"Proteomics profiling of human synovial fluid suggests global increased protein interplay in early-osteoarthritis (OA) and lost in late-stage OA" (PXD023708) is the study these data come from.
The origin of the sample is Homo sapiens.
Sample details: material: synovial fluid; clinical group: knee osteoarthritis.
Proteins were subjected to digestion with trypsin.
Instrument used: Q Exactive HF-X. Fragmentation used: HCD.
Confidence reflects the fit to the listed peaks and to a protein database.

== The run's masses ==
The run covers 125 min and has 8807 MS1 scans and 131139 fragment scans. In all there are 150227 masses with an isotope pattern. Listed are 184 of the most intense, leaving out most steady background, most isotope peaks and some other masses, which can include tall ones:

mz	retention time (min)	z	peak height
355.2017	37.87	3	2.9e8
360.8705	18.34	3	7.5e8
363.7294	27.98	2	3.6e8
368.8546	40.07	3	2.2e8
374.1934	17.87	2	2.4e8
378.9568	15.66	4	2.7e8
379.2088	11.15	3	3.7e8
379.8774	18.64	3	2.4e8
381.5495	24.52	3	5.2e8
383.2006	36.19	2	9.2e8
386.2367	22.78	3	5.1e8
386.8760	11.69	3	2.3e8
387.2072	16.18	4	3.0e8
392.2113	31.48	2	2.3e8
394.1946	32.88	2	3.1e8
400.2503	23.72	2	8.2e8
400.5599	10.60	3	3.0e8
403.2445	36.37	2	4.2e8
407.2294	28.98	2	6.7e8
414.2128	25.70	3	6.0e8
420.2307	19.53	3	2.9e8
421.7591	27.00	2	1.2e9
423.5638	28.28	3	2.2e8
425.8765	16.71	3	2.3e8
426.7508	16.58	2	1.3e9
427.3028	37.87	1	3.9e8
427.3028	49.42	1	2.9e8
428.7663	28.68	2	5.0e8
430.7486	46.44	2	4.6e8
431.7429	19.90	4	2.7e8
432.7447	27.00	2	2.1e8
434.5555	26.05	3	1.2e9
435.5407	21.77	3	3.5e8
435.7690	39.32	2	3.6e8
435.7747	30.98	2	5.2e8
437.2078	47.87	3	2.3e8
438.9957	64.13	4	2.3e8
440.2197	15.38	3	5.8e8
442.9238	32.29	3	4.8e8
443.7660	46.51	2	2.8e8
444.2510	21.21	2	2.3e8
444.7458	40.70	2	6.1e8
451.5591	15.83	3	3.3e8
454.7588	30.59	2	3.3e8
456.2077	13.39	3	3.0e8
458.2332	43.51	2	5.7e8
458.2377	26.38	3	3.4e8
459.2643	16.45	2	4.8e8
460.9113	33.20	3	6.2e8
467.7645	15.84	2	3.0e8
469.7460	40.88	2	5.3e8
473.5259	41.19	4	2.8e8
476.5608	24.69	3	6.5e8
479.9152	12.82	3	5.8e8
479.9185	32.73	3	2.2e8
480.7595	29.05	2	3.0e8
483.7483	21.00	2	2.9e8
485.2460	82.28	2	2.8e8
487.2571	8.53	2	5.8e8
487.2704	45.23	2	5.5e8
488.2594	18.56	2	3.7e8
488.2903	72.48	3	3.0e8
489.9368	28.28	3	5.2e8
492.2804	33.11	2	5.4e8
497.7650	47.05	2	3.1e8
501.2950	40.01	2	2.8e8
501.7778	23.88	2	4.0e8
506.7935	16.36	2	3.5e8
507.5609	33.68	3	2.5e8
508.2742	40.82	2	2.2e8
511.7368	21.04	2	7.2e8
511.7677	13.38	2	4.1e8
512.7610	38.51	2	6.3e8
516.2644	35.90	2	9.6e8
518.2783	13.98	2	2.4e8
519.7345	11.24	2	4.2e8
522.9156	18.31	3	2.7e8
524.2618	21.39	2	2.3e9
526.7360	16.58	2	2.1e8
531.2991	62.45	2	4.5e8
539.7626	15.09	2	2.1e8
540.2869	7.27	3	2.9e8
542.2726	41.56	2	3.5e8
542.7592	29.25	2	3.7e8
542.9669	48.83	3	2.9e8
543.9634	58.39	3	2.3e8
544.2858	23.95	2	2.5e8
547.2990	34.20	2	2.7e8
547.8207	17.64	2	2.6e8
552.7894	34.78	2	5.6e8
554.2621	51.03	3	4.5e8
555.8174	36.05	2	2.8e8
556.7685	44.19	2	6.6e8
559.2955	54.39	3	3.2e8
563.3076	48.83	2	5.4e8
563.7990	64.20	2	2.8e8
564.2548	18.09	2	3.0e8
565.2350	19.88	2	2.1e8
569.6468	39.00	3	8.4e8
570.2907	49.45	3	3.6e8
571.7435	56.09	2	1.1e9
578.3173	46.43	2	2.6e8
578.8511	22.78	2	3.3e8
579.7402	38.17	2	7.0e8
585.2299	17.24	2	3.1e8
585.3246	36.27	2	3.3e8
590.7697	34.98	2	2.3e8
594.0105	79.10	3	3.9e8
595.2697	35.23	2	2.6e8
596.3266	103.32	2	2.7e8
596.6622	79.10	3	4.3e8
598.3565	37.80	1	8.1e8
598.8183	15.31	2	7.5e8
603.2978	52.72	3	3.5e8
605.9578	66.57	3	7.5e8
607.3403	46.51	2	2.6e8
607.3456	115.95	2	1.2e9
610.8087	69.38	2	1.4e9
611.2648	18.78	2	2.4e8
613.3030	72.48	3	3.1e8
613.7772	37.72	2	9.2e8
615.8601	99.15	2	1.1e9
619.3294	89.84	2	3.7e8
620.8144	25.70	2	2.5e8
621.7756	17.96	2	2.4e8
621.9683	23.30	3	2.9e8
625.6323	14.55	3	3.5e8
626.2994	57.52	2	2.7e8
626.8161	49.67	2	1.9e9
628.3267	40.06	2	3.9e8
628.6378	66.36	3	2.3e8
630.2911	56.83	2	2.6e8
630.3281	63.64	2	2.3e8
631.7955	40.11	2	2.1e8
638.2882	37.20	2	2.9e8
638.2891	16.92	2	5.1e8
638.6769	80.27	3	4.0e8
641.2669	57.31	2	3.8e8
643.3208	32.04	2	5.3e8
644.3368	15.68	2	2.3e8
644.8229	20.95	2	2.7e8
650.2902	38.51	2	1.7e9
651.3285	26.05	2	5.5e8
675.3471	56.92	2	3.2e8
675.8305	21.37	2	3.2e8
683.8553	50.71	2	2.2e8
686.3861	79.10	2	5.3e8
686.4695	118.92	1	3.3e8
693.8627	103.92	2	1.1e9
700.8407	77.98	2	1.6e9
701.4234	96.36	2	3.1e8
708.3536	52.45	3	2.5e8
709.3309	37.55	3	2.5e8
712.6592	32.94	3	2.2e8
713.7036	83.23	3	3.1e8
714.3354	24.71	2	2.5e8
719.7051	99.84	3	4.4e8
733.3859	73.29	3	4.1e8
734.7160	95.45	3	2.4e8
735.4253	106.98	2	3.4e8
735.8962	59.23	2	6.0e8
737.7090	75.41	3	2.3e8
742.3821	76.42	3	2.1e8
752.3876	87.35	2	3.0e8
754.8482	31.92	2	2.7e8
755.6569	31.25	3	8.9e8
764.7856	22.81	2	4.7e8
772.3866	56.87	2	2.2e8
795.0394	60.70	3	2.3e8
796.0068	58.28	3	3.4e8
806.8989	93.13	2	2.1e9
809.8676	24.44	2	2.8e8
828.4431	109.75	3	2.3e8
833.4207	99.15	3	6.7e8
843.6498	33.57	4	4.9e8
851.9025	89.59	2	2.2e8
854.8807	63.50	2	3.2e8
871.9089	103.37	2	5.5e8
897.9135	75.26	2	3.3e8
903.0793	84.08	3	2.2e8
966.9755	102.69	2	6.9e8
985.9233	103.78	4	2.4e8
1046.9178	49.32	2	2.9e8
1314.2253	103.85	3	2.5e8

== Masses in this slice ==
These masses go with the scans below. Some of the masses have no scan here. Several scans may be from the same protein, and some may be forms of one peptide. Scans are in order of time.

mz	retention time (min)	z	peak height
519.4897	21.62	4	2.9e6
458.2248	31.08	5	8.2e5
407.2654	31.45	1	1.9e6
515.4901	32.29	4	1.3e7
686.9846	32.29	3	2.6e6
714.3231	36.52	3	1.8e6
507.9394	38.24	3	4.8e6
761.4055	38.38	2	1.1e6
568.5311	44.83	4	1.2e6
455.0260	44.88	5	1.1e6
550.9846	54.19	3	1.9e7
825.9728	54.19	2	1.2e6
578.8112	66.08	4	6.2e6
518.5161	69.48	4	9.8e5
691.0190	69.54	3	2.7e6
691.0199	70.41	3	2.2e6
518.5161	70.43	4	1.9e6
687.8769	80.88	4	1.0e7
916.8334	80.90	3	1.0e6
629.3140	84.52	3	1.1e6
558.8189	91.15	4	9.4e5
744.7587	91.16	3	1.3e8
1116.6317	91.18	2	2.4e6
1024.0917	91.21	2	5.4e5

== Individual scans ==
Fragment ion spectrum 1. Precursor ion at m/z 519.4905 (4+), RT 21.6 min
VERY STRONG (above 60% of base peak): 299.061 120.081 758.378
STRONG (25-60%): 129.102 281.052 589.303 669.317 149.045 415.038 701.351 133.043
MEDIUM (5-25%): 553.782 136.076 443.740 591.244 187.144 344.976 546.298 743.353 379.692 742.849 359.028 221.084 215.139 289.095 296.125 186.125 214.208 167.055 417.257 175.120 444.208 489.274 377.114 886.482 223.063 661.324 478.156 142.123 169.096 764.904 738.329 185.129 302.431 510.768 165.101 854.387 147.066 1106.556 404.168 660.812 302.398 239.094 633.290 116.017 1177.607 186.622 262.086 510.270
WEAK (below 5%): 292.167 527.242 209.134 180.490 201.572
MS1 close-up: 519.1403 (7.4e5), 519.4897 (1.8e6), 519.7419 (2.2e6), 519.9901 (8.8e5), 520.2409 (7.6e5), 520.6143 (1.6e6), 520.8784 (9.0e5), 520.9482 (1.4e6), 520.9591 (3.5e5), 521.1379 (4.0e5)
Ranking:
1) ITDNM[Oxidation]FC[Carbamidomethyl]AGYKPDEGK[Carbamidomethyl]R [favoured, 75%]
2) other [outside chance, 25%]
Fragment annotation:
  120.081 Imm-F
  758.378 y6
  589.303 y10^2
  669.317 y11^2
  133.043 Imm-C(cam)
  553.782 y9^2
  136.076 Imm-Y
  443.740 y7^2
  591.244 b5
  187.144 a2
  546.298 y4
  743.353 y12^2+i
  379.692 y6^2
  742.849 y12^2
  215.139 b2
  289.095 internal C[Carbamidomethyl]AG
  417.257 y3
  175.120 y1
  444.208 b4
  377.114 internal DNM[Oxidation]
  886.482 y7
  661.324 y5
  1106.556 y9
  262.086 internal NM[Oxidation]
  292.167 internal YK
  527.242 b5-64
  209.134 y3^2

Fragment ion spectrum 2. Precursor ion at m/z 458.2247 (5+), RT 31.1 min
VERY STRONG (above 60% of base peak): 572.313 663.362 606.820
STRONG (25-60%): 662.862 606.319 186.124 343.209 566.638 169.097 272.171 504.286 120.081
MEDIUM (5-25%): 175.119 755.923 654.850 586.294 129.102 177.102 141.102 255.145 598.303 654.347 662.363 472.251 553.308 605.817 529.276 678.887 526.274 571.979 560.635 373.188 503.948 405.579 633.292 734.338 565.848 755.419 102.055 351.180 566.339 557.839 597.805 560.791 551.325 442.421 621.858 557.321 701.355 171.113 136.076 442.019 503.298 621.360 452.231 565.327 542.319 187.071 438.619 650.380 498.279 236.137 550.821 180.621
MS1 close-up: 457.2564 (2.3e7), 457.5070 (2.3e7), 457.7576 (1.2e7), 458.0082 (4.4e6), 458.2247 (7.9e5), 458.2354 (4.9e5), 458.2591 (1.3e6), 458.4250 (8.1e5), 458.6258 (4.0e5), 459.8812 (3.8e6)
Ranking:
1) IRITDNM[Oxidation]FC[Carbamidomethyl]AGYKPDEGKR [uncertain, 60%]
2) other [uncertain, 40%]
Fragment annotation:
  343.209 y3-17
  120.081 Imm-F
  175.119 y1
  586.294 y5-18
  472.251 y4-17
  102.055 Imm-E
  351.180 y6^2
  560.791 y10^2
  701.355 y6
  136.076 Imm-Y
  236.137 y4-18^2
  180.621 y3^2

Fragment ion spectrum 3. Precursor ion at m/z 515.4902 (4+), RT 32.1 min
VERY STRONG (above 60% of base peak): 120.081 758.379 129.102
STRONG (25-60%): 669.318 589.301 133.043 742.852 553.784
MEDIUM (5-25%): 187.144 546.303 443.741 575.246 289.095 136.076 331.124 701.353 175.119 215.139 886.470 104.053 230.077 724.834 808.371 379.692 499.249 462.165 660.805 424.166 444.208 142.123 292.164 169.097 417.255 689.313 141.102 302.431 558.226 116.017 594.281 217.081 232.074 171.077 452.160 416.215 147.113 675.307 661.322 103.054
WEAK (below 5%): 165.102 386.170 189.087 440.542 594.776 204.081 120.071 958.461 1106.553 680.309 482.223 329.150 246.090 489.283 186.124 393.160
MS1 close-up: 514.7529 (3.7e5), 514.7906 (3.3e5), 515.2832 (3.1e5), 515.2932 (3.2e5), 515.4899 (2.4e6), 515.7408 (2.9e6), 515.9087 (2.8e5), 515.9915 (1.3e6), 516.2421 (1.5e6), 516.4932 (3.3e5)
Ranking:
1) ITDNMFC[Carbamidomethyl]AGYKPDEGK[Carbamidomethyl]R [favoured, 70%]
2) other [outside chance, 30%]
Fragment annotation:
  120.081 Imm-F
  758.379 y6
  669.318 y11^2
  589.301 y10^2
  133.043 Imm-C(cam)
  742.852 y12^2
  553.784 y9^2
  187.144 a2
  546.303 y4
  443.741 y7^2
  575.246 b5
  289.095 internal C[Carbamidomethyl]AG
  136.076 Imm-Y
  331.124 internal TDN
  175.119 y1
  215.139 b2
  886.470 y7
  104.053 Imm-M
  230.077 internal DN
  808.371 y13^2
  379.692 y6^2
  462.165 internal TDNM
  660.805 y11-17^2
  444.208 b4
  292.164 internal YK
  417.255 y3
  558.226 b5-17
  217.081 internal TD
  232.074 internal C[Carbamidomethyl]A
  452.160 internal C[Carbamidomethyl]AGY
  416.215 a4
  661.322 y5
  189.087 internal TD-28
  204.081 internal C[Carbamidomethyl]A-28
  1106.553 y9
  246.090 internal NM
  393.160 internal NMF

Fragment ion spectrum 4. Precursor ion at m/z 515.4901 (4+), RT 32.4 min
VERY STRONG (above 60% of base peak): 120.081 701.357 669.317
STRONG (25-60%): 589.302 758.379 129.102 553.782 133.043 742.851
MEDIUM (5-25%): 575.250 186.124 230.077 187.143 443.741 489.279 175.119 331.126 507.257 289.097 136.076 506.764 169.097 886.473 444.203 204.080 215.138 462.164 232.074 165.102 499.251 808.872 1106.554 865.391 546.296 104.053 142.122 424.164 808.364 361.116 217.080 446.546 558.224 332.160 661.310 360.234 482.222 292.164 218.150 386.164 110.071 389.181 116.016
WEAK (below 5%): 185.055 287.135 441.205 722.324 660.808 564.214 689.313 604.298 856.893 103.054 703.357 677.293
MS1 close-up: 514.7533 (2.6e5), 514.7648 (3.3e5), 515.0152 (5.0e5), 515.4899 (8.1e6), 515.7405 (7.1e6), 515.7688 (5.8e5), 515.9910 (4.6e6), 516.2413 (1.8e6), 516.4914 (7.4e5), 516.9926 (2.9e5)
Ranking:
1) ITDNMFC[Carbamidomethyl]AGYK[Carbamidomethyl]PDEGKR [favoured, 70%]
2) other [outside chance, 30%]
Fragment annotation:
  120.081 Imm-F
  701.357 y6
  669.317 y11^2
  589.302 y10^2
  553.782 y9^2
  133.043 Imm-C(cam)
  742.851 y12^2
  575.250 b5
  186.124 internal GK
  230.077 internal DN
  187.143 a2
  443.741 y7^2
  489.279 y4
  175.119 y1
  331.126 internal TDN
  289.097 internal C[Carbamidomethyl]AG
  136.076 Imm-Y
  886.473 y7
  444.203 b4
  204.080 internal C[Carbamidomethyl]A-28
  215.138 b2
  462.164 internal TDNM
  232.074 internal C[Carbamidomethyl]A
  808.872 y13^2+i
  1106.554 y9
  865.391 y14^2
  104.053 Imm-M
  808.364 y13^2
  361.116 internal DNM
  217.080 internal TD
  446.546 y11^3
  558.224 b5-17
  661.310 y11-17^2+i
  360.234 y3
  722.324 b6
  660.808 y11-17^2
  604.298 y5

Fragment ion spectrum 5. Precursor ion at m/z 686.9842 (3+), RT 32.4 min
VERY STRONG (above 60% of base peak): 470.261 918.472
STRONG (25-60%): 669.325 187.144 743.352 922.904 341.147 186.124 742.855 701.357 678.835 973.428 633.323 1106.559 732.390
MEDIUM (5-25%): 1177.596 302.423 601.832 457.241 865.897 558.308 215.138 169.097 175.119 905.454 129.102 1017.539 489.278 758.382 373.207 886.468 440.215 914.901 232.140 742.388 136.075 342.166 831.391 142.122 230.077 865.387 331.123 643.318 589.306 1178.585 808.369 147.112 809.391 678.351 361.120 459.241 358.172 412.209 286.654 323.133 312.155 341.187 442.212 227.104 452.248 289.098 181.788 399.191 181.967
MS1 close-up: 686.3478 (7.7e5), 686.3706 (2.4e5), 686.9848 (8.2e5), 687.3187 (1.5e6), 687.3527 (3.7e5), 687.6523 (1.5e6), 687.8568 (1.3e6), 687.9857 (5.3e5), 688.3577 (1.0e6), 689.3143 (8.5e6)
Ranking:
1) ITDNMFC[Carbamidomethyl]AGYK[Carbamidomethyl]PDEGKR [favoured, 65%]
2) ITDNMFC[Carbamidomethyl]AGYKPD[Carbamidomethyl]EGKR [outside chance, 5%]
3) other [outside chance, 30%]
Positional isomers that this scan does not fully resolve.
Fragment annotation for the first candidate:
  187.144 a2
  743.352 y12^2+i
  922.904 y15^2
  742.855 y12^2
  701.357 y6
  973.428 y16^2
  1106.559 y9
  1177.596 y10
  215.138 b2
  175.119 y1
  489.278 y4
  886.468 y7
  136.075 Imm-Y
  865.387 y14^2
  331.123 internal TDN
  589.306 y10^2
  808.369 y13^2
  312.155 b3-18
  289.098 internal C[Carbamidomethyl]AG

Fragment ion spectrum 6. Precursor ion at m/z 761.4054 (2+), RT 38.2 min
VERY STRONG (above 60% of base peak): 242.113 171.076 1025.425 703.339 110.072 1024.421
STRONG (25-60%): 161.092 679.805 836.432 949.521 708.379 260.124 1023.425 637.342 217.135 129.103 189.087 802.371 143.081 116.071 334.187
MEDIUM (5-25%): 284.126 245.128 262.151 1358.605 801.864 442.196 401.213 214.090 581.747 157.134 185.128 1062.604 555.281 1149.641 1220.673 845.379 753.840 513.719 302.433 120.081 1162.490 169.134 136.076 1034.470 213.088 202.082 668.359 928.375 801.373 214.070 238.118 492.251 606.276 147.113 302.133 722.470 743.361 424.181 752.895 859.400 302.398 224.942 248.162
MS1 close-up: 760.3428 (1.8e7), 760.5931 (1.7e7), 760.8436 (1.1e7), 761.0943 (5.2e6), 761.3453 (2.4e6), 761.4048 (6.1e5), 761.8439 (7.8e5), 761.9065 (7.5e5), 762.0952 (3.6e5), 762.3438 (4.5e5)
Ranking:
1) ETAASLLQAGYK[Carbamidomethyl]GR [favoured, 70%]
2) other [outside chance, 30%]
Fragment annotation:
  836.432 y7
  949.521 y8
  708.379 y6
  637.342 y5
  284.126 b3-18
  442.196 b5-18
  1062.604 y9
  555.281 b6-18
  1149.641 y10
  1220.673 y11
  136.076 Imm-Y
  213.088 b2-18
  668.359 b7-18
  302.133 b3
  752.895 prec-17^2

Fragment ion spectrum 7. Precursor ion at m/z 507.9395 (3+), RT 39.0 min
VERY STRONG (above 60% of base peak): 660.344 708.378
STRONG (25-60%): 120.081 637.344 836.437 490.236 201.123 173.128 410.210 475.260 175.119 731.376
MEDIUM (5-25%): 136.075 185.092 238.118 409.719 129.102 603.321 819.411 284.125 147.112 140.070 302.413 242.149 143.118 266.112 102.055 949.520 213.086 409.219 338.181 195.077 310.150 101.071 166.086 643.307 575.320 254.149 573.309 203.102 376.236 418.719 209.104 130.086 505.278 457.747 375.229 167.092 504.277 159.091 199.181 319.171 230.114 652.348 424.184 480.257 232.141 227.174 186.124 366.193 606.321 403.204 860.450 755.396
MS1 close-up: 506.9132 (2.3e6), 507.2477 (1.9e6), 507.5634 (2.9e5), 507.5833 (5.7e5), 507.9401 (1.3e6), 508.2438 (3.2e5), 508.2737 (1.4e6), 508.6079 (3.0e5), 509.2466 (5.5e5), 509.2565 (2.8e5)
Ranking:
1) ETAASLLQAGYK[Carbamidomethyl]GR [favoured, 70%]
2) other [outside chance, 30%]
Fragment annotation:
  708.378 y6
  637.344 y5
  836.437 y7
  410.210 y7-17^2
  475.260 y8^2
  175.119 y1
  136.075 Imm-Y
  819.411 y7-17
  284.125 b3-18
  102.055 a1
  949.520 y8
  213.086 b2-18
  101.071 Imm-Q
  575.320 y10^2
  203.102 a2
  418.719 y7^2
  319.171 y5^2
  230.114 internal AAS
  232.141 y2

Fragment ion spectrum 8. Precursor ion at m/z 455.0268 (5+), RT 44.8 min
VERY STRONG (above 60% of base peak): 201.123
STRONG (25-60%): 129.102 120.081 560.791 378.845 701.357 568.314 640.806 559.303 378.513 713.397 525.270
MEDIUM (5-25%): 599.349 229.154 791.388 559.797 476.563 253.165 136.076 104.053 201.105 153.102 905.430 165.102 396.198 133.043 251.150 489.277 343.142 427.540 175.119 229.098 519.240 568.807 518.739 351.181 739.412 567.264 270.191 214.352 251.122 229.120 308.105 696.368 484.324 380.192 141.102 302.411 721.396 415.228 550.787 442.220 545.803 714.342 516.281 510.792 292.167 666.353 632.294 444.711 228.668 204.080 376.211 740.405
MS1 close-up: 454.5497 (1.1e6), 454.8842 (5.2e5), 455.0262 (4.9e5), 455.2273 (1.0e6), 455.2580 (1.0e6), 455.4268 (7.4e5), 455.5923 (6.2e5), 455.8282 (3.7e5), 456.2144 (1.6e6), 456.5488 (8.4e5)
Ranking:
1) IRITDNMFC[Carbamidomethyl]AGYKPDEGKR [secure, 99%]
Fragment annotation:
  120.081 Imm-F
  560.791 y10^2
  701.357 y6
  640.806 y11^2
  713.397 b6
  525.270 y9^2
  599.349 b5
  476.563 y12^3
  253.165 b2-17
  136.076 Imm-Y
  104.053 Imm-M
  133.043 Imm-C(cam)
  489.277 y4
  427.540 y11^3
  175.119 y1
  351.181 y6^2
  567.264 b9-18^2
  270.191 b2
  696.368 b6-17
  484.324 b4
  415.228 y7^2
  714.342 y12^2
  632.294 y11-17^2

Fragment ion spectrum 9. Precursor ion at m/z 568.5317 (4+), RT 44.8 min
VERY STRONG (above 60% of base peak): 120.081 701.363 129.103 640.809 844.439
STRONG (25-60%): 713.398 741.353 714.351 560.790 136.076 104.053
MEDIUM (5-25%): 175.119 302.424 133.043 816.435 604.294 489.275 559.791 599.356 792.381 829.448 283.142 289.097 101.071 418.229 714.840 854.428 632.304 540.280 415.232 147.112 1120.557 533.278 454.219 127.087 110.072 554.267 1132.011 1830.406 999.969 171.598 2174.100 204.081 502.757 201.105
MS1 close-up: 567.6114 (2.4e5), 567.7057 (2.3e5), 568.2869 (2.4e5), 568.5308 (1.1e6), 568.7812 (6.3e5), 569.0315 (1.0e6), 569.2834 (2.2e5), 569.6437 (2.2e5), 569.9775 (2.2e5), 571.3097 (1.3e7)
Same neutral mass as scan 8, at another charge and at about the same time. The peaks in common include scan 8's b6, y1, y4, y6, y7^2, y10^2, y11^2 and y12^2.
Ranking:
1) IRITDNMFC[Carbamidomethyl]AGYKPDEGKR [secure, 99%]
Fragment annotation:
  120.081 Imm-F
  701.363 y6
  640.809 y11^2
  844.439 b7
  713.398 b6
  714.351 y12^2
  560.790 y10^2
  136.076 Imm-Y
  104.053 Imm-M
  175.119 y1
  133.043 Imm-C(cam)
  604.294 y5
  489.275 y4
  599.356 b5
  829.448 y7
  289.097 internal C[Carbamidomethyl]AG
  632.304 y11-17^2
  415.232 y7^2
  1120.557 y10
  127.087 b2-17^2

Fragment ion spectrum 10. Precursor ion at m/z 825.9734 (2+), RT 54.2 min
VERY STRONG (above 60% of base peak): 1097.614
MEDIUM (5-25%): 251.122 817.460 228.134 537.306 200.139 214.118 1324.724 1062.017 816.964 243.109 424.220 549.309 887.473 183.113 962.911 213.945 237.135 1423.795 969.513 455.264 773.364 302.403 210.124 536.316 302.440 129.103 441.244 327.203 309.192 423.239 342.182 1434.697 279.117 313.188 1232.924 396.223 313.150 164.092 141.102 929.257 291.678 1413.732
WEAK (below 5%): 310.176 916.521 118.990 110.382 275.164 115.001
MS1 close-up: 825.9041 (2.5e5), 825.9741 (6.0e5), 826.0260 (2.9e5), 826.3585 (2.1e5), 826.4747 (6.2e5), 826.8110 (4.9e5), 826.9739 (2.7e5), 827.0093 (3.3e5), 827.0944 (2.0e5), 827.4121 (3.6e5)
Ranking:
1) QVVNLPIVERPVC[Carbamidomethyl]K [uncertain, 45%]
2) QVVNLPLVERPVC[Carbamidomethyl]K [uncertain, 45%]
These differ only by I and L, which have the same mass.
Fragment annotation for the first candidate:
  1097.614 y9
  817.460 prec-17^2
  228.134 b2
  537.306 b5-17
  200.139 a2
  214.118 internal VN
  1324.724 y11
  816.964 prec-18^2
  424.220 b4-17
  549.309 y9^2
  887.473 y7
  1423.795 y12
  210.124 b2-18
  536.316 b5-18
  129.103 y1-18
  441.244 b4
  327.203 b3
  309.192 b3-18
  423.239 b4-18
  313.188 internal VVN
  310.176 b3-17

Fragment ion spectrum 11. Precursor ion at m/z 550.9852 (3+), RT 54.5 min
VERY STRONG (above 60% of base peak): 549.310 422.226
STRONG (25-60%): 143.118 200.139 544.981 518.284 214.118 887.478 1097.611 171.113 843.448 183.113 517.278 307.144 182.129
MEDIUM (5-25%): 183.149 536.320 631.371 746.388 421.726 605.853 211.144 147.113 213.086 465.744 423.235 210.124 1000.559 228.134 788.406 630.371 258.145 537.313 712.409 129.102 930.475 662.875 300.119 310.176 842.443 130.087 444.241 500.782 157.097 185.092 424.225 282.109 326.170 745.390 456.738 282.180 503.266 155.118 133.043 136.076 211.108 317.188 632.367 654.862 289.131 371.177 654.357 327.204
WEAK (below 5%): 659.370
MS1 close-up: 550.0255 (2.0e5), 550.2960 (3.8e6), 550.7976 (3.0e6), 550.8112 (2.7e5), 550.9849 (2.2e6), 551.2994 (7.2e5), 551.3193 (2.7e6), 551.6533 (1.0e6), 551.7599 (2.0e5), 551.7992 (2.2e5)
Ranking:
1) QVVNLPIVERPVC[Carbamidomethyl]K [uncertain, 50%]
2) QVVNLPLVERPVC[Carbamidomethyl]K [uncertain, 50%]
These differ only by I and L, which have the same mass.
Fragment annotation for the first candidate:
  549.310 y9^2
  200.139 a2
  544.981 prec-18^3
  214.118 internal VN
  887.478 y7
  1097.611 y9
  307.144 y2
  183.149 internal LP-28
  536.320 b5-18
  605.853 y10^2
  211.144 internal LP
  147.113 y1
  423.235 b4-18
  210.124 b2-18
  1000.559 y8
  228.134 b2
  788.406 y6
  712.409 y12^2
  129.102 y1-18
  662.875 y11^2
  310.176 b3-17
  130.087 y1-17
  444.241 y7^2
  500.782 y8^2
  424.225 b4-17
  503.266 y4
  133.043 Imm-C(cam)
  211.108 b2-17
  654.862 y11-17^2+i
  289.131 y2-18
  654.357 y11-17^2
  327.204 b3
  659.370 y5

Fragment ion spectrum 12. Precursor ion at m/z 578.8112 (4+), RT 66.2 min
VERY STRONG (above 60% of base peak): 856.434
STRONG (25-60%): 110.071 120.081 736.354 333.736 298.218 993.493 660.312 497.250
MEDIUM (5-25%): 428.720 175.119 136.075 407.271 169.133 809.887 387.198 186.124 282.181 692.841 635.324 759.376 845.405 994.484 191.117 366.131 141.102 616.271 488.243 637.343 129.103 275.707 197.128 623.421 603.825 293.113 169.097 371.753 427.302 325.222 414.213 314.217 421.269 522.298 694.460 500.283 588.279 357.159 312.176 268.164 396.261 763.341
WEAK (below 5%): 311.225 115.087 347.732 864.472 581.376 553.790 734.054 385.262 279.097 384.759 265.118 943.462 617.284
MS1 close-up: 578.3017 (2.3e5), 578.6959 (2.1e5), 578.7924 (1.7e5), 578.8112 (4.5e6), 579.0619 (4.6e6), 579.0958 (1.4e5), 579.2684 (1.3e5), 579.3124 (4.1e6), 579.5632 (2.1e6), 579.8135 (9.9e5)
Ranking:
1) LK[Carbamidomethyl]KPVAFSDYIHPVC[Carbamidomethyl]LPDR [uncertain, 45%]
2) LKK[Carbamidomethyl]PVAFSDYIHPVC[Carbamidomethyl]LPDR [outside chance, 25%]
3) other [outside chance, 30%]
Positional isomers that this scan does not fully resolve.
Fragment annotation for the first candidate:
  856.434 y7
  110.071 Imm-H
  120.081 Imm-F
  736.354 y12^2
  993.493 y8
  660.312 y5
  497.250 y8^2
  428.720 y7^2
  175.119 y1
  136.075 Imm-Y
  169.133 internal PV-28
  809.887 y13^2
  387.198 y3
  282.181 b2-17
  692.841 y11^2
  635.324 y10^2
  759.376 y6
  845.405 y14^2
  366.131 internal SDY
  141.102 b2-18^2
  488.243 y8-18^2
  197.128 internal PV
  623.421 b5
  603.825 b10^2
  427.302 b3
  325.222 internal KPV
  414.213 internal YIH
  314.217 internal K[Carbamidomethyl]K
  421.269 b7^2
  522.298 b9^2
  694.460 b6
  500.283 y4
  357.159 internal PVC[Carbamidomethyl]
  268.164 internal PVA
  396.261 internal KPVA
  347.732 b6^2
  553.790 y9^2
  279.097 internal DY
  943.462 y16^2

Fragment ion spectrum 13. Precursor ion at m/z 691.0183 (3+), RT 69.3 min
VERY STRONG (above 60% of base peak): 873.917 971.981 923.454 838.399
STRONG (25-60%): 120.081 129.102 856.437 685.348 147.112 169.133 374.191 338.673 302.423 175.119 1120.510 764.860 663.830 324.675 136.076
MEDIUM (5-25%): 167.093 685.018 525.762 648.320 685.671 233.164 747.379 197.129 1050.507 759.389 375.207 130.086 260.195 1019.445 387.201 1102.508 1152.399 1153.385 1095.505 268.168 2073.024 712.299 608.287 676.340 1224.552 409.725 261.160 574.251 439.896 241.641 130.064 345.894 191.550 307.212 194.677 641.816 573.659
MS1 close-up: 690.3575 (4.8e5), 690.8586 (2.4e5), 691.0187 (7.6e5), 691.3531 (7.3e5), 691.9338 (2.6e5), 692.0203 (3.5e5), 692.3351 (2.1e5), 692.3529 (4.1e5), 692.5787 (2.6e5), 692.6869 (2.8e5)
Ranking:
1) KPVAFSDYIH[Carbamidomethyl]PVC[Carbamidomethyl]LPDR [probable, 90%]
Fragment annotation:
  873.917 y14^2
  971.981 y16^2
  923.454 y15^2
  838.399 y13^2
  120.081 Imm-F
  856.437 y7
  685.348 prec-17^3
  169.133 internal PV-28
  175.119 y1
  764.860 y12^2
  663.830 y10^2
  136.076 Imm-Y
  685.018 prec-18^3
  525.762 y8^2
  648.320 b11-17^2
  197.129 internal PV
  1050.507 y8
  759.389 y6
  387.201 y3
  268.168 internal PVA
  241.641 y4-18^2
  307.212 b3-18

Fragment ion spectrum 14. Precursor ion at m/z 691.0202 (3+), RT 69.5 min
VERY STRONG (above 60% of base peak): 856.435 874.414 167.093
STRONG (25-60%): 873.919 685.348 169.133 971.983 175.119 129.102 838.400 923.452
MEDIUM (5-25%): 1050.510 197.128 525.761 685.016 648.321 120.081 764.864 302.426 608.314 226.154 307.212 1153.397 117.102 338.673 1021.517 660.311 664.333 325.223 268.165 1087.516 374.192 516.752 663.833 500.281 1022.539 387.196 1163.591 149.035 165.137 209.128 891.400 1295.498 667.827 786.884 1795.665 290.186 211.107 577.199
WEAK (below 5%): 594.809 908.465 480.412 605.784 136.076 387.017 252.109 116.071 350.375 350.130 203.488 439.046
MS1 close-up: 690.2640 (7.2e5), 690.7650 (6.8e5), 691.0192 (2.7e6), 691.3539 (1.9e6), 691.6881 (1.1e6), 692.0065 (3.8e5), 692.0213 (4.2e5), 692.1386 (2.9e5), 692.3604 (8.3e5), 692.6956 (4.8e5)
Same precursor as scan 13 and at about the same time. Recurring here: that scan's y8, y8^2, y10^2, y12^2, y13^2, y14^2, y15^2 and y16^2.
Ranking:
1) KPVAFSDYIH[Carbamidomethyl]PVC[Carbamidomethyl]LPDR [probable, 90%]
Fragment annotation:
  856.435 y7
  874.414 y14^2+i
  873.919 y14^2
  685.348 prec-17^3
  169.133 internal PV-28
  971.983 y16^2
  175.119 y1
  838.400 y13^2
  923.452 y15^2
  1050.510 y8
  197.128 internal PV
  525.761 y8^2
  685.016 prec-18^3
  648.321 b11-17^2
  120.081 Imm-F
  764.864 y12^2
  608.314 b10^2
  226.154 b2
  307.212 b3-18
  660.311 y5
  664.333 y10^2+i
  325.223 b3
  268.165 internal PVA
  516.752 y8-18^2
  663.833 y10^2
  500.281 y4
  387.196 y3
  1163.591 y9
  209.128 b2-17
  908.465 b8
  136.076 Imm-Y

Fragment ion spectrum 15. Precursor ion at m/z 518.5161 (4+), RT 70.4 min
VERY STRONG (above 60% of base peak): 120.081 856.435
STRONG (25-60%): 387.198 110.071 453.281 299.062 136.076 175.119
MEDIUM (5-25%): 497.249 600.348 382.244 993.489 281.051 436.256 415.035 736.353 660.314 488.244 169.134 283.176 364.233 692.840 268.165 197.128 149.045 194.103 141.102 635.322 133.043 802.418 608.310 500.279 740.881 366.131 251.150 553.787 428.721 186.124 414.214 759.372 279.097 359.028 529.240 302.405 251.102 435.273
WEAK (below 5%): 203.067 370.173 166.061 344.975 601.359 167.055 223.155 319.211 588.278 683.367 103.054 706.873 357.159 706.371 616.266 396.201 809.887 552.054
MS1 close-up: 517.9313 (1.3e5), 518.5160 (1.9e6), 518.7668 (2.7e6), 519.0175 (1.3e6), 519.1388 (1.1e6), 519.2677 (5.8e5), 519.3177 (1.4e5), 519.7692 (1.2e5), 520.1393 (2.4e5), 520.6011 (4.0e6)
The same neutral mass as scan 13, in a different charge state. A modification may sit on another residue here, which would move the fragments between the two sites. The peaks in common include that scan's y1, y3, y6 and y7.
Ranking:
1) K[Carbamidomethyl]PVAFSDYIHPVC[Carbamidomethyl]LPDR [favoured, 65%]
2) [Carbamidomethyl]-KPVAFSDYIHPVC[Carbamidomethyl]LPDR [outside chance, 25%]
Positional isomers that this scan does not fully resolve.
Fragment annotation for the first candidate:
  120.081 Imm-F
  856.435 y7
  387.198 y3
  110.071 Imm-H
  453.281 b4
  136.076 Imm-Y
  175.119 y1
  497.249 y8^2
  600.348 b5
  382.244 b3
  993.489 y8
  436.256 b4-17
  736.353 y12^2
  660.314 y5
  488.244 y8-18^2
  169.134 internal PV-28
  283.176 b2
  364.233 b3-18
  692.840 y11^2
  268.165 internal PVA
  197.128 internal PV
  194.103 y3^2
  635.322 y10^2
  133.043 Imm-C(cam)
  608.310 b10^2
  500.279 y4
  366.131 internal SDY
  251.150 internal IH
  553.787 y9^2
  428.721 y7^2
  414.214 internal YIH
  759.372 y6
  279.097 internal DY
  529.240 internal DYIH
  251.102 internal DY-28
  435.273 b4-18
  203.067 internal SD
  370.173 y3-17
  223.155 internal IH-28
  706.873 b12^2+i
  357.159 internal PVC[Carbamidomethyl]
  706.371 b12^2
  809.887 y13^2

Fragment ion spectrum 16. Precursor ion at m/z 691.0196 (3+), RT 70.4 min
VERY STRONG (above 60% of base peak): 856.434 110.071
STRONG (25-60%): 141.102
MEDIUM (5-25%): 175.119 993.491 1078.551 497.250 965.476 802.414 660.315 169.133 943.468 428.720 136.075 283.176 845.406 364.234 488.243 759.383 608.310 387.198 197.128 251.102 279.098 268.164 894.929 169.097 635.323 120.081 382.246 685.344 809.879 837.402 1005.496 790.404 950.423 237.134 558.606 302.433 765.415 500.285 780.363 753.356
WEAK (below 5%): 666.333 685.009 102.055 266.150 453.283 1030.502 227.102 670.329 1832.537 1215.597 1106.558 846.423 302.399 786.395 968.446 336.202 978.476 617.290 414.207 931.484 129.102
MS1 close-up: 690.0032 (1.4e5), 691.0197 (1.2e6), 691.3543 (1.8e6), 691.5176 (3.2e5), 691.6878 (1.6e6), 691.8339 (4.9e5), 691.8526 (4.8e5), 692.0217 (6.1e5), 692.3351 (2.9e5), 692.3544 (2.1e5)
Same precursor as scan 14. A modification may sit on another residue here, which would move the fragments between the two sites. Shared peaks include scan 14's b10^2, y1, y3, y4, y5 and y7.
Ranking:
1) K[Carbamidomethyl]PVAFSDYIHPVC[Carbamidomethyl]LPDR [probable, 85%]
2) other [outside chance, 15%]
Fragment annotation:
  856.434 y7
  110.071 Imm-H
  175.119 y1
  993.491 y8
  1078.551 b9
  497.250 y8^2
  965.476 b8
  802.414 b7
  660.315 y5
  169.133 internal PV-28
  943.468 y16^2
  428.720 y7^2
  136.075 Imm-Y
  283.176 b2
  845.406 y14^2
  364.234 b3-18
  488.243 y8-18^2
  759.383 y6
  608.310 b10^2
  387.198 y3
  197.128 internal PV
  251.102 internal DY-28
  279.098 internal DY
  268.164 internal PVA
  894.929 y15^2
  635.323 y10^2
  120.081 Imm-F
  382.246 b3
  685.344 prec-17^3
  809.879 y13^2
  500.285 y4
  685.009 prec-18^3
  266.150 b2-17
  453.283 b4
  1215.597 b10
  1106.558 y9
  786.395 b13^2
  617.290 internal PVAFSD

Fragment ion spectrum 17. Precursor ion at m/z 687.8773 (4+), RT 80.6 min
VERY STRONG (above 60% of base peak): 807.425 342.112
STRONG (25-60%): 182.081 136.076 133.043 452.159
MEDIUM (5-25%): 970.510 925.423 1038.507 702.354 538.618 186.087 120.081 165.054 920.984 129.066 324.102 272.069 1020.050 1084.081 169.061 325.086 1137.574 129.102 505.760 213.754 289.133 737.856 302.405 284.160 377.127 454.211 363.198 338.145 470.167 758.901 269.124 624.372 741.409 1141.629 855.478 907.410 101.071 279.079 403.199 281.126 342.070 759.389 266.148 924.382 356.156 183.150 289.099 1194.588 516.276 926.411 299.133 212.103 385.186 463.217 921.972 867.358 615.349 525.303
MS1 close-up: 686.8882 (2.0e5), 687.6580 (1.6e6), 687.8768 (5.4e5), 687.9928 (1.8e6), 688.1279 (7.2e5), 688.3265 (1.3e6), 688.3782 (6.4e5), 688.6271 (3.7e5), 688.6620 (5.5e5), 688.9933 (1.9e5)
Ranking:
1) GQPSVLQVVNLPIVERPVC[Carbamidomethyl]K[Carbamidomethyl]DSTR [outside chance, 35%]
2) other [favoured, 65%]
Fragment annotation:
  807.425 y13^2
  133.043 Imm-C(cam)
  970.510 y16^2
  702.354 y11^2
  538.618 y13^3
  186.087 b2
  920.984 y15^2
  1020.050 y17^2
  1084.081 y18^2
  169.061 b2-17
  284.160 internal PSV
  363.198 y3
  758.901 y12^2
  624.372 internal PSVLQV
  101.071 Imm-Q
  266.148 internal PSV-18
  525.303 internal PSVLQ

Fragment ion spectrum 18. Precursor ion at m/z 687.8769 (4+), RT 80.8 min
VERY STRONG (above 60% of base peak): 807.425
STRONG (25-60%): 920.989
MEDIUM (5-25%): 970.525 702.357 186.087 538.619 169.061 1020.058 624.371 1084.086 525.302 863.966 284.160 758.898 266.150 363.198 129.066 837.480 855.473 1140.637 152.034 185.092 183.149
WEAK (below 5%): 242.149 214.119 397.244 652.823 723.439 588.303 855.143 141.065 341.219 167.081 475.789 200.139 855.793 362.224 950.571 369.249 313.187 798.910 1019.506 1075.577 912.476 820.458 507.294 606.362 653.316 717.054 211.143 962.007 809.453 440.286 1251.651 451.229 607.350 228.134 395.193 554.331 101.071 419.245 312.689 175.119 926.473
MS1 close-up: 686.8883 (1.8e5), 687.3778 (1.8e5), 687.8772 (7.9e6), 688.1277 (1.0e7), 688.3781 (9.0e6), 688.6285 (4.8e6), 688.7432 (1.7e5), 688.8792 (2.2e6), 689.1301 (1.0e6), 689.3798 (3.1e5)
Ranking:
1) GQPSVLQVVNLPIVERPVC[Carbamidomethyl]K[Carbamidomethyl]DSTR [favoured, 65%]
2) GQPSVLQVVNLPIVERPVC[Carbamidomethyl]KD[Carbamidomethyl]STR [outside chance, 5%]
3) other [outside chance, 30%]
Positional isomers that this scan does not fully resolve.
Fragment annotation for the first candidate:
  807.425 y13^2
  920.989 y15^2
  970.525 y16^2
  702.357 y11^2
  186.087 b2
  538.619 y13^3
  169.061 b2-17
  1020.058 y17^2
  624.371 internal PSVLQV
  1084.086 y18^2
  525.302 internal PSVLQ
  863.966 y14^2
  284.160 internal PSV
  758.898 y12^2
  266.150 internal PSV-18
  363.198 y3
  855.473 y22^3+i
  1140.637 y19^2
  185.092 internal PS
  183.149 internal LP-28
  242.149 internal LQ
  214.119 internal VN
  397.244 internal PSVL
  652.823 y10^2
  588.303 y9^2
  855.143 y22^3
  341.219 internal VLQ
  167.081 internal PS-18
  200.139 internal QV-28
  313.187 internal VVN
  798.910 y13-17^2
  1075.577 y18-17^2
  912.476 y15-17^2
  211.143 internal LP
  962.007 y16-17^2
  809.453 b8
  440.286 internal VLQV
  451.229 b5-18
  228.134 internal QV
  101.071 Imm-Q
  175.119 y1

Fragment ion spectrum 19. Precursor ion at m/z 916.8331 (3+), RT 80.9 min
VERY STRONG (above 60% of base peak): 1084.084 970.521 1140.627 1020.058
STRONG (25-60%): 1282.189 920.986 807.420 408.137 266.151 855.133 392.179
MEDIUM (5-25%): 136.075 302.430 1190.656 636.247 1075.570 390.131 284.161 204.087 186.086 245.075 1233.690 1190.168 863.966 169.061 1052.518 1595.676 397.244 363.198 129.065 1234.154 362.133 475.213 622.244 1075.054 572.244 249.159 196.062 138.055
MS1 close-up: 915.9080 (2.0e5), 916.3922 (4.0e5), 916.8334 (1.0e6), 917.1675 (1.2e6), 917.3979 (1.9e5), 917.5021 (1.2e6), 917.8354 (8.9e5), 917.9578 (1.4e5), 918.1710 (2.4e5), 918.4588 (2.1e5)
Ranking:
1) GQPSVLQVVNLPIVERPVC[Carbamidomethyl]K[Carbamidomethyl]DSTR [outside chance, 30%]
2) other [favoured, 70%]
Fragment annotation:
  1084.084 y18^2
  970.521 y16^2
  1140.627 y19^2
  1020.058 y17^2
  1282.189 y22^2
  920.986 y15^2
  807.420 y13^2
  266.151 internal PSV-18
  855.133 y22^3
  1075.570 y18-17^2
  284.161 internal PSV
  186.086 b2
  1233.690 y21^2
  1190.168 y20^2
  863.966 y14^2
  169.061 b2-17
  397.244 internal PSVL
  363.198 y3

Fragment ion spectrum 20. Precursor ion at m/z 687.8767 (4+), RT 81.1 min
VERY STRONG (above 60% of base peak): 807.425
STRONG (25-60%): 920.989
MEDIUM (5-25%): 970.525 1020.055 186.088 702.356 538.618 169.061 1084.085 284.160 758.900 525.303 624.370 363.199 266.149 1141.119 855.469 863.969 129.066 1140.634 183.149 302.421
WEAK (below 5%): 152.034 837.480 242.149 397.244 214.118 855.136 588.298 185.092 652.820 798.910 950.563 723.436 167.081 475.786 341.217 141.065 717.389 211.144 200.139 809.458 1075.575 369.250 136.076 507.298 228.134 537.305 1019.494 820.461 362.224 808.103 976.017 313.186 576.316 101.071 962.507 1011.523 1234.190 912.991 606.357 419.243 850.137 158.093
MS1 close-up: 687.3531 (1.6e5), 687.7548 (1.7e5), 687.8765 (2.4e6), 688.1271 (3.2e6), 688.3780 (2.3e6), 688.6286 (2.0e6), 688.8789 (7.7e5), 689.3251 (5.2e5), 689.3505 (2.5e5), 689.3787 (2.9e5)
Ranking:
1) GQPSVLQVVNLPIVERPVC[Carbamidomethyl]K[Carbamidomethyl]DSTR [favoured, 65%]
2) GQPSVLQVVNLPIVERPVC[Carbamidomethyl]KD[Carbamidomethyl]STR [outside chance, 5%]
3) other [outside chance, 30%]
Positional isomers that this scan does not fully resolve.
Fragment annotation for the first candidate:
  807.425 y13^2
  920.989 y15^2
  970.525 y16^2
  1020.055 y17^2
  186.088 b2
  702.356 y11^2
  538.618 y13^3
  169.061 b2-17
  1084.085 y18^2
  284.160 internal PSV
  758.900 y12^2
  525.303 internal PSVLQ
  624.370 internal PSVLQV
  363.199 y3
  266.149 internal PSV-18
  855.469 y22^3+i
  863.969 y14^2
  1140.634 y19^2
  183.149 internal LP-28
  242.149 internal LQ
  397.244 internal PSVL
  214.118 internal VN
  855.136 y22^3
  588.298 y9^2
  185.092 internal PS
  652.820 y10^2
  798.910 y13-17^2
  167.081 internal PS-18
  341.217 internal VLQ
  211.144 internal LP
  200.139 internal QV-28
  809.458 b8
  1075.575 y18-17^2
  228.134 internal QV
  1019.494 y8
  313.186 internal VVN
  576.316 y14^3
  101.071 Imm-Q
  158.093 a2

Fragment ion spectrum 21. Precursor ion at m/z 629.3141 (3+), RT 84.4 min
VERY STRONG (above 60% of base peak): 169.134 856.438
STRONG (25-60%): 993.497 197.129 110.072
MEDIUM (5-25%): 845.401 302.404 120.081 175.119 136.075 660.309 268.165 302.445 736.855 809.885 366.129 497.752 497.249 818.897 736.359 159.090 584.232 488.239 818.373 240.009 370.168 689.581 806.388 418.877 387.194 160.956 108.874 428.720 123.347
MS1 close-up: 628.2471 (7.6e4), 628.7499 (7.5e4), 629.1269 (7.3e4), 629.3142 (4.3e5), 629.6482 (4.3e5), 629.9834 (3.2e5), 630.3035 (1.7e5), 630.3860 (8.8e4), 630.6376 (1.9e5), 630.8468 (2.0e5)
Against scan 13, this peptide measures about 185.11 Da lighter. The peaks in common include scan 13's y1, y3 and y7.
Ranking:
1) PVAFSDYIHPVC[Carbamidomethyl]LPDR [secure, 99%]
Fragment annotation:
  169.134 a2
  856.438 y7
  993.497 y8
  197.129 b2
  110.072 Imm-H
  845.401 y14^2
  120.081 Imm-F
  175.119 y1
  136.075 Imm-Y
  660.309 y5
  268.165 b3
  736.855 y12^2+i
  809.885 y13^2
  366.129 internal SDY
  497.752 y8^2+i
  497.249 y8^2
  736.359 y12^2
  488.239 y8-18^2
  370.168 y3-17
  387.194 y3
  428.720 y7^2

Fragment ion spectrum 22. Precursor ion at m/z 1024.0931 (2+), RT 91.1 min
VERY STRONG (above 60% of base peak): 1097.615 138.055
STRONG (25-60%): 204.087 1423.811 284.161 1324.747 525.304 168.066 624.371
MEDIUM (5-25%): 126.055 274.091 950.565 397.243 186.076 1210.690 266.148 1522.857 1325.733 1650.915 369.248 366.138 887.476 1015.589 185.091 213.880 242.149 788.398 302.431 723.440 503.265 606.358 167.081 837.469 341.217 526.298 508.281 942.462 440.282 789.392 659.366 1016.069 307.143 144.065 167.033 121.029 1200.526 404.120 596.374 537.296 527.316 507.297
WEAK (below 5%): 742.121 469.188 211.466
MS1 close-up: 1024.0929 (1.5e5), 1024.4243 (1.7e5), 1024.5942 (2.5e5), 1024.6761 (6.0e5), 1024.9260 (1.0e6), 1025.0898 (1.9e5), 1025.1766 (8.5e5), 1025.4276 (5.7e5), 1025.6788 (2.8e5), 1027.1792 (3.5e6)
Ranking:
1) PSVLQVVNLPIVERPVC[Carbamidomethyl]K [uncertain, 50%]
2) PSVLQVVNLPLVERPVC[Carbamidomethyl]K [uncertain, 50%]
These differ only by I and L, which have the same mass.
Fragment annotation for the first candidate:
  1097.615 y9
  1423.811 y12
  284.161 b3
  1324.747 y11
  525.304 b5
  624.371 b6
  950.565 b9
  397.243 b4
  1210.690 y10
  266.148 b3-18
  1522.857 y13
  1650.915 y14
  369.248 a4
  887.476 y7
  1015.589 prec-17^2
  185.091 b2
  242.149 internal LQ
  788.398 y6
  723.440 b7
  503.265 y4
  606.358 b6-18
  167.081 b2-18
  837.469 b8
  341.217 internal VLQ
  508.281 b5-17
  659.366 y5
  307.143 y2
  596.374 a6
  507.297 b5-18

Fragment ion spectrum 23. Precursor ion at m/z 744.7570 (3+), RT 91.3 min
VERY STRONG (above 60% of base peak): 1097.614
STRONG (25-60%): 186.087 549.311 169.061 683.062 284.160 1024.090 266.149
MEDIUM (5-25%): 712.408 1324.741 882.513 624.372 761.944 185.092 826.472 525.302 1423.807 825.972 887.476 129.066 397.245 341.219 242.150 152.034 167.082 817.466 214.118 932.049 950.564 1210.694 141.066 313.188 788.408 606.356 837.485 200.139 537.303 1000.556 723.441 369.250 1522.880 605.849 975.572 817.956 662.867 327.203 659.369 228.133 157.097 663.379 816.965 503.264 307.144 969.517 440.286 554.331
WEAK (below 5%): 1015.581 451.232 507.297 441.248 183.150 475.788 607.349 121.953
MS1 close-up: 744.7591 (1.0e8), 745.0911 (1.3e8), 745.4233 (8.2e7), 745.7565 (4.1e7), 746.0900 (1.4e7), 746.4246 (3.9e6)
Ranking:
1) GQPSVLQVVNLPIVERPVC[Carbamidomethyl]K [secure, 99%]
Fragment annotation:
  1097.614 y9
  186.087 b2
  549.311 y9^2
  169.061 b2-17
  683.062 y18^3
  284.160 internal PSV
  1024.090 y18^2
  266.149 internal PSV-18
  712.408 y12^2
  1324.741 y11
  882.513 y15^2
  624.372 internal PSVLQV
  761.944 y13^2
  185.092 internal PS
  826.472 y14^2+i
  525.302 internal PSVLQ
  1423.807 y12
  825.972 y14^2
  887.476 y7
  397.245 internal PSVL
  341.219 internal VLQ
  242.150 internal LQ
  167.082 internal PS-18
  817.466 y14-18^2+i
  214.118 internal VN
  932.049 y16^2
  1210.694 y10
  313.188 internal VVN
  788.408 y6
  606.356 y10^2+i
  200.139 internal QV-28
  1000.556 y8
  1522.880 y13
  605.849 y10^2
  975.572 y17^2
  662.867 y11^2
  327.203 internal QVV
  659.369 y5
  228.133 internal QV
  157.097 internal PS-28
  816.965 y14-18^2
  503.264 y4
  307.144 y2
  440.286 internal VLQV
  1015.581 y18-17^2
  451.232 b5-18
  441.248 internal QVVN

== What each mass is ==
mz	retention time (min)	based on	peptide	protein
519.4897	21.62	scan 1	ITDNM[Oxidation]FC[Carbamidomethyl]AGYKPDEGK[Carbamidomethyl]R (uncertain)	F2, if the peptide is right
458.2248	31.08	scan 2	IRITDNM[Oxidation]FC[Carbamidomethyl]AGYKPDEGKR (uncertain)	F2, if the peptide is right
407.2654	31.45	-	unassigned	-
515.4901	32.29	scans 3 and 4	ITDNMFC[Carbamidomethyl]AGYKPDEGK[Carbamidomethyl]R (uncertain)	F2, if the peptide is right
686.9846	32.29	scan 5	ITDNMFC[Carbamidomethyl]AGYK[Carbamidomethyl]PDEGKR (uncertain)	F2, if the peptide is right
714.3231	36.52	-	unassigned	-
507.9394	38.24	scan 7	ETAASLLQAGYK[Carbamidomethyl]GR (uncertain)	F2, if the peptide is right
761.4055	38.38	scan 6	ETAASLLQAGYK[Carbamidomethyl]GR (uncertain)	F2, if the peptide is right
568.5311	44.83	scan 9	IRITDNMFC[Carbamidomethyl]AGYKPDEGKR	F2
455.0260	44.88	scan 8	IRITDNMFC[Carbamidomethyl]AGYKPDEGKR	F2
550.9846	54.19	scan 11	QVVNLPIVERPVC[Carbamidomethyl]K (I or L uncertain)	F2
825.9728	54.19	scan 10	QVVNLPIVERPVC[Carbamidomethyl]K (I or L uncertain)	F2
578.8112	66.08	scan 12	LK[Carbamidomethyl]KPVAFSDYIHPVC[Carbamidomethyl]LPDR (only a guess)	F2, if the peptide is right
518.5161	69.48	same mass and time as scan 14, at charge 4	KPVAFSDYIH[Carbamidomethyl]PVC[Carbamidomethyl]LPDR	F2
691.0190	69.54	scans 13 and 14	KPVAFSDYIH[Carbamidomethyl]PVC[Carbamidomethyl]LPDR	F2
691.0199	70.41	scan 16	K[Carbamidomethyl]PVAFSDYIHPVC[Carbamidomethyl]LPDR	F2
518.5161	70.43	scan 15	K[Carbamidomethyl]PVAFSDYIHPVC[Carbamidomethyl]LPDR (site uncertain)	F2
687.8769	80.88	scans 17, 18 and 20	GQPSVLQVVNLPIVERPVC[Carbamidomethyl]K[Carbamidomethyl]DSTR (uncertain)	F2, if the peptide is right
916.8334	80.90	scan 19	GQPSVLQVVNLPIVERPVC[Carbamidomethyl]K[Carbamidomethyl]DSTR (only a guess)	F2, if the peptide is right
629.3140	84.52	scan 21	PVAFSDYIHPVC[Carbamidomethyl]LPDR	F2
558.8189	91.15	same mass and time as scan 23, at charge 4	GQPSVLQVVNLPIVERPVC[Carbamidomethyl]K	F2
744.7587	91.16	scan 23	GQPSVLQVVNLPIVERPVC[Carbamidomethyl]K	F2
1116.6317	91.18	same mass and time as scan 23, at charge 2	GQPSVLQVVNLPIVERPVC[Carbamidomethyl]K	F2
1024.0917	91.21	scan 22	PSVLQVVNLPIVERPVC[Carbamidomethyl]K (I or L uncertain)	F2

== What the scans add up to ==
- Scans 8, 9, 10, 11, 13, 14, 15, 16, 21, 22 and 23: 6 peptides of Prothrombin (F2, P00734). These scans cover residues 470-486, 518-537 and 542-560 of its 622 residues. Scans 1, 2, 3, 4, 5, 6, 7, 12, 17, 18, 19 and 20 may belong here too.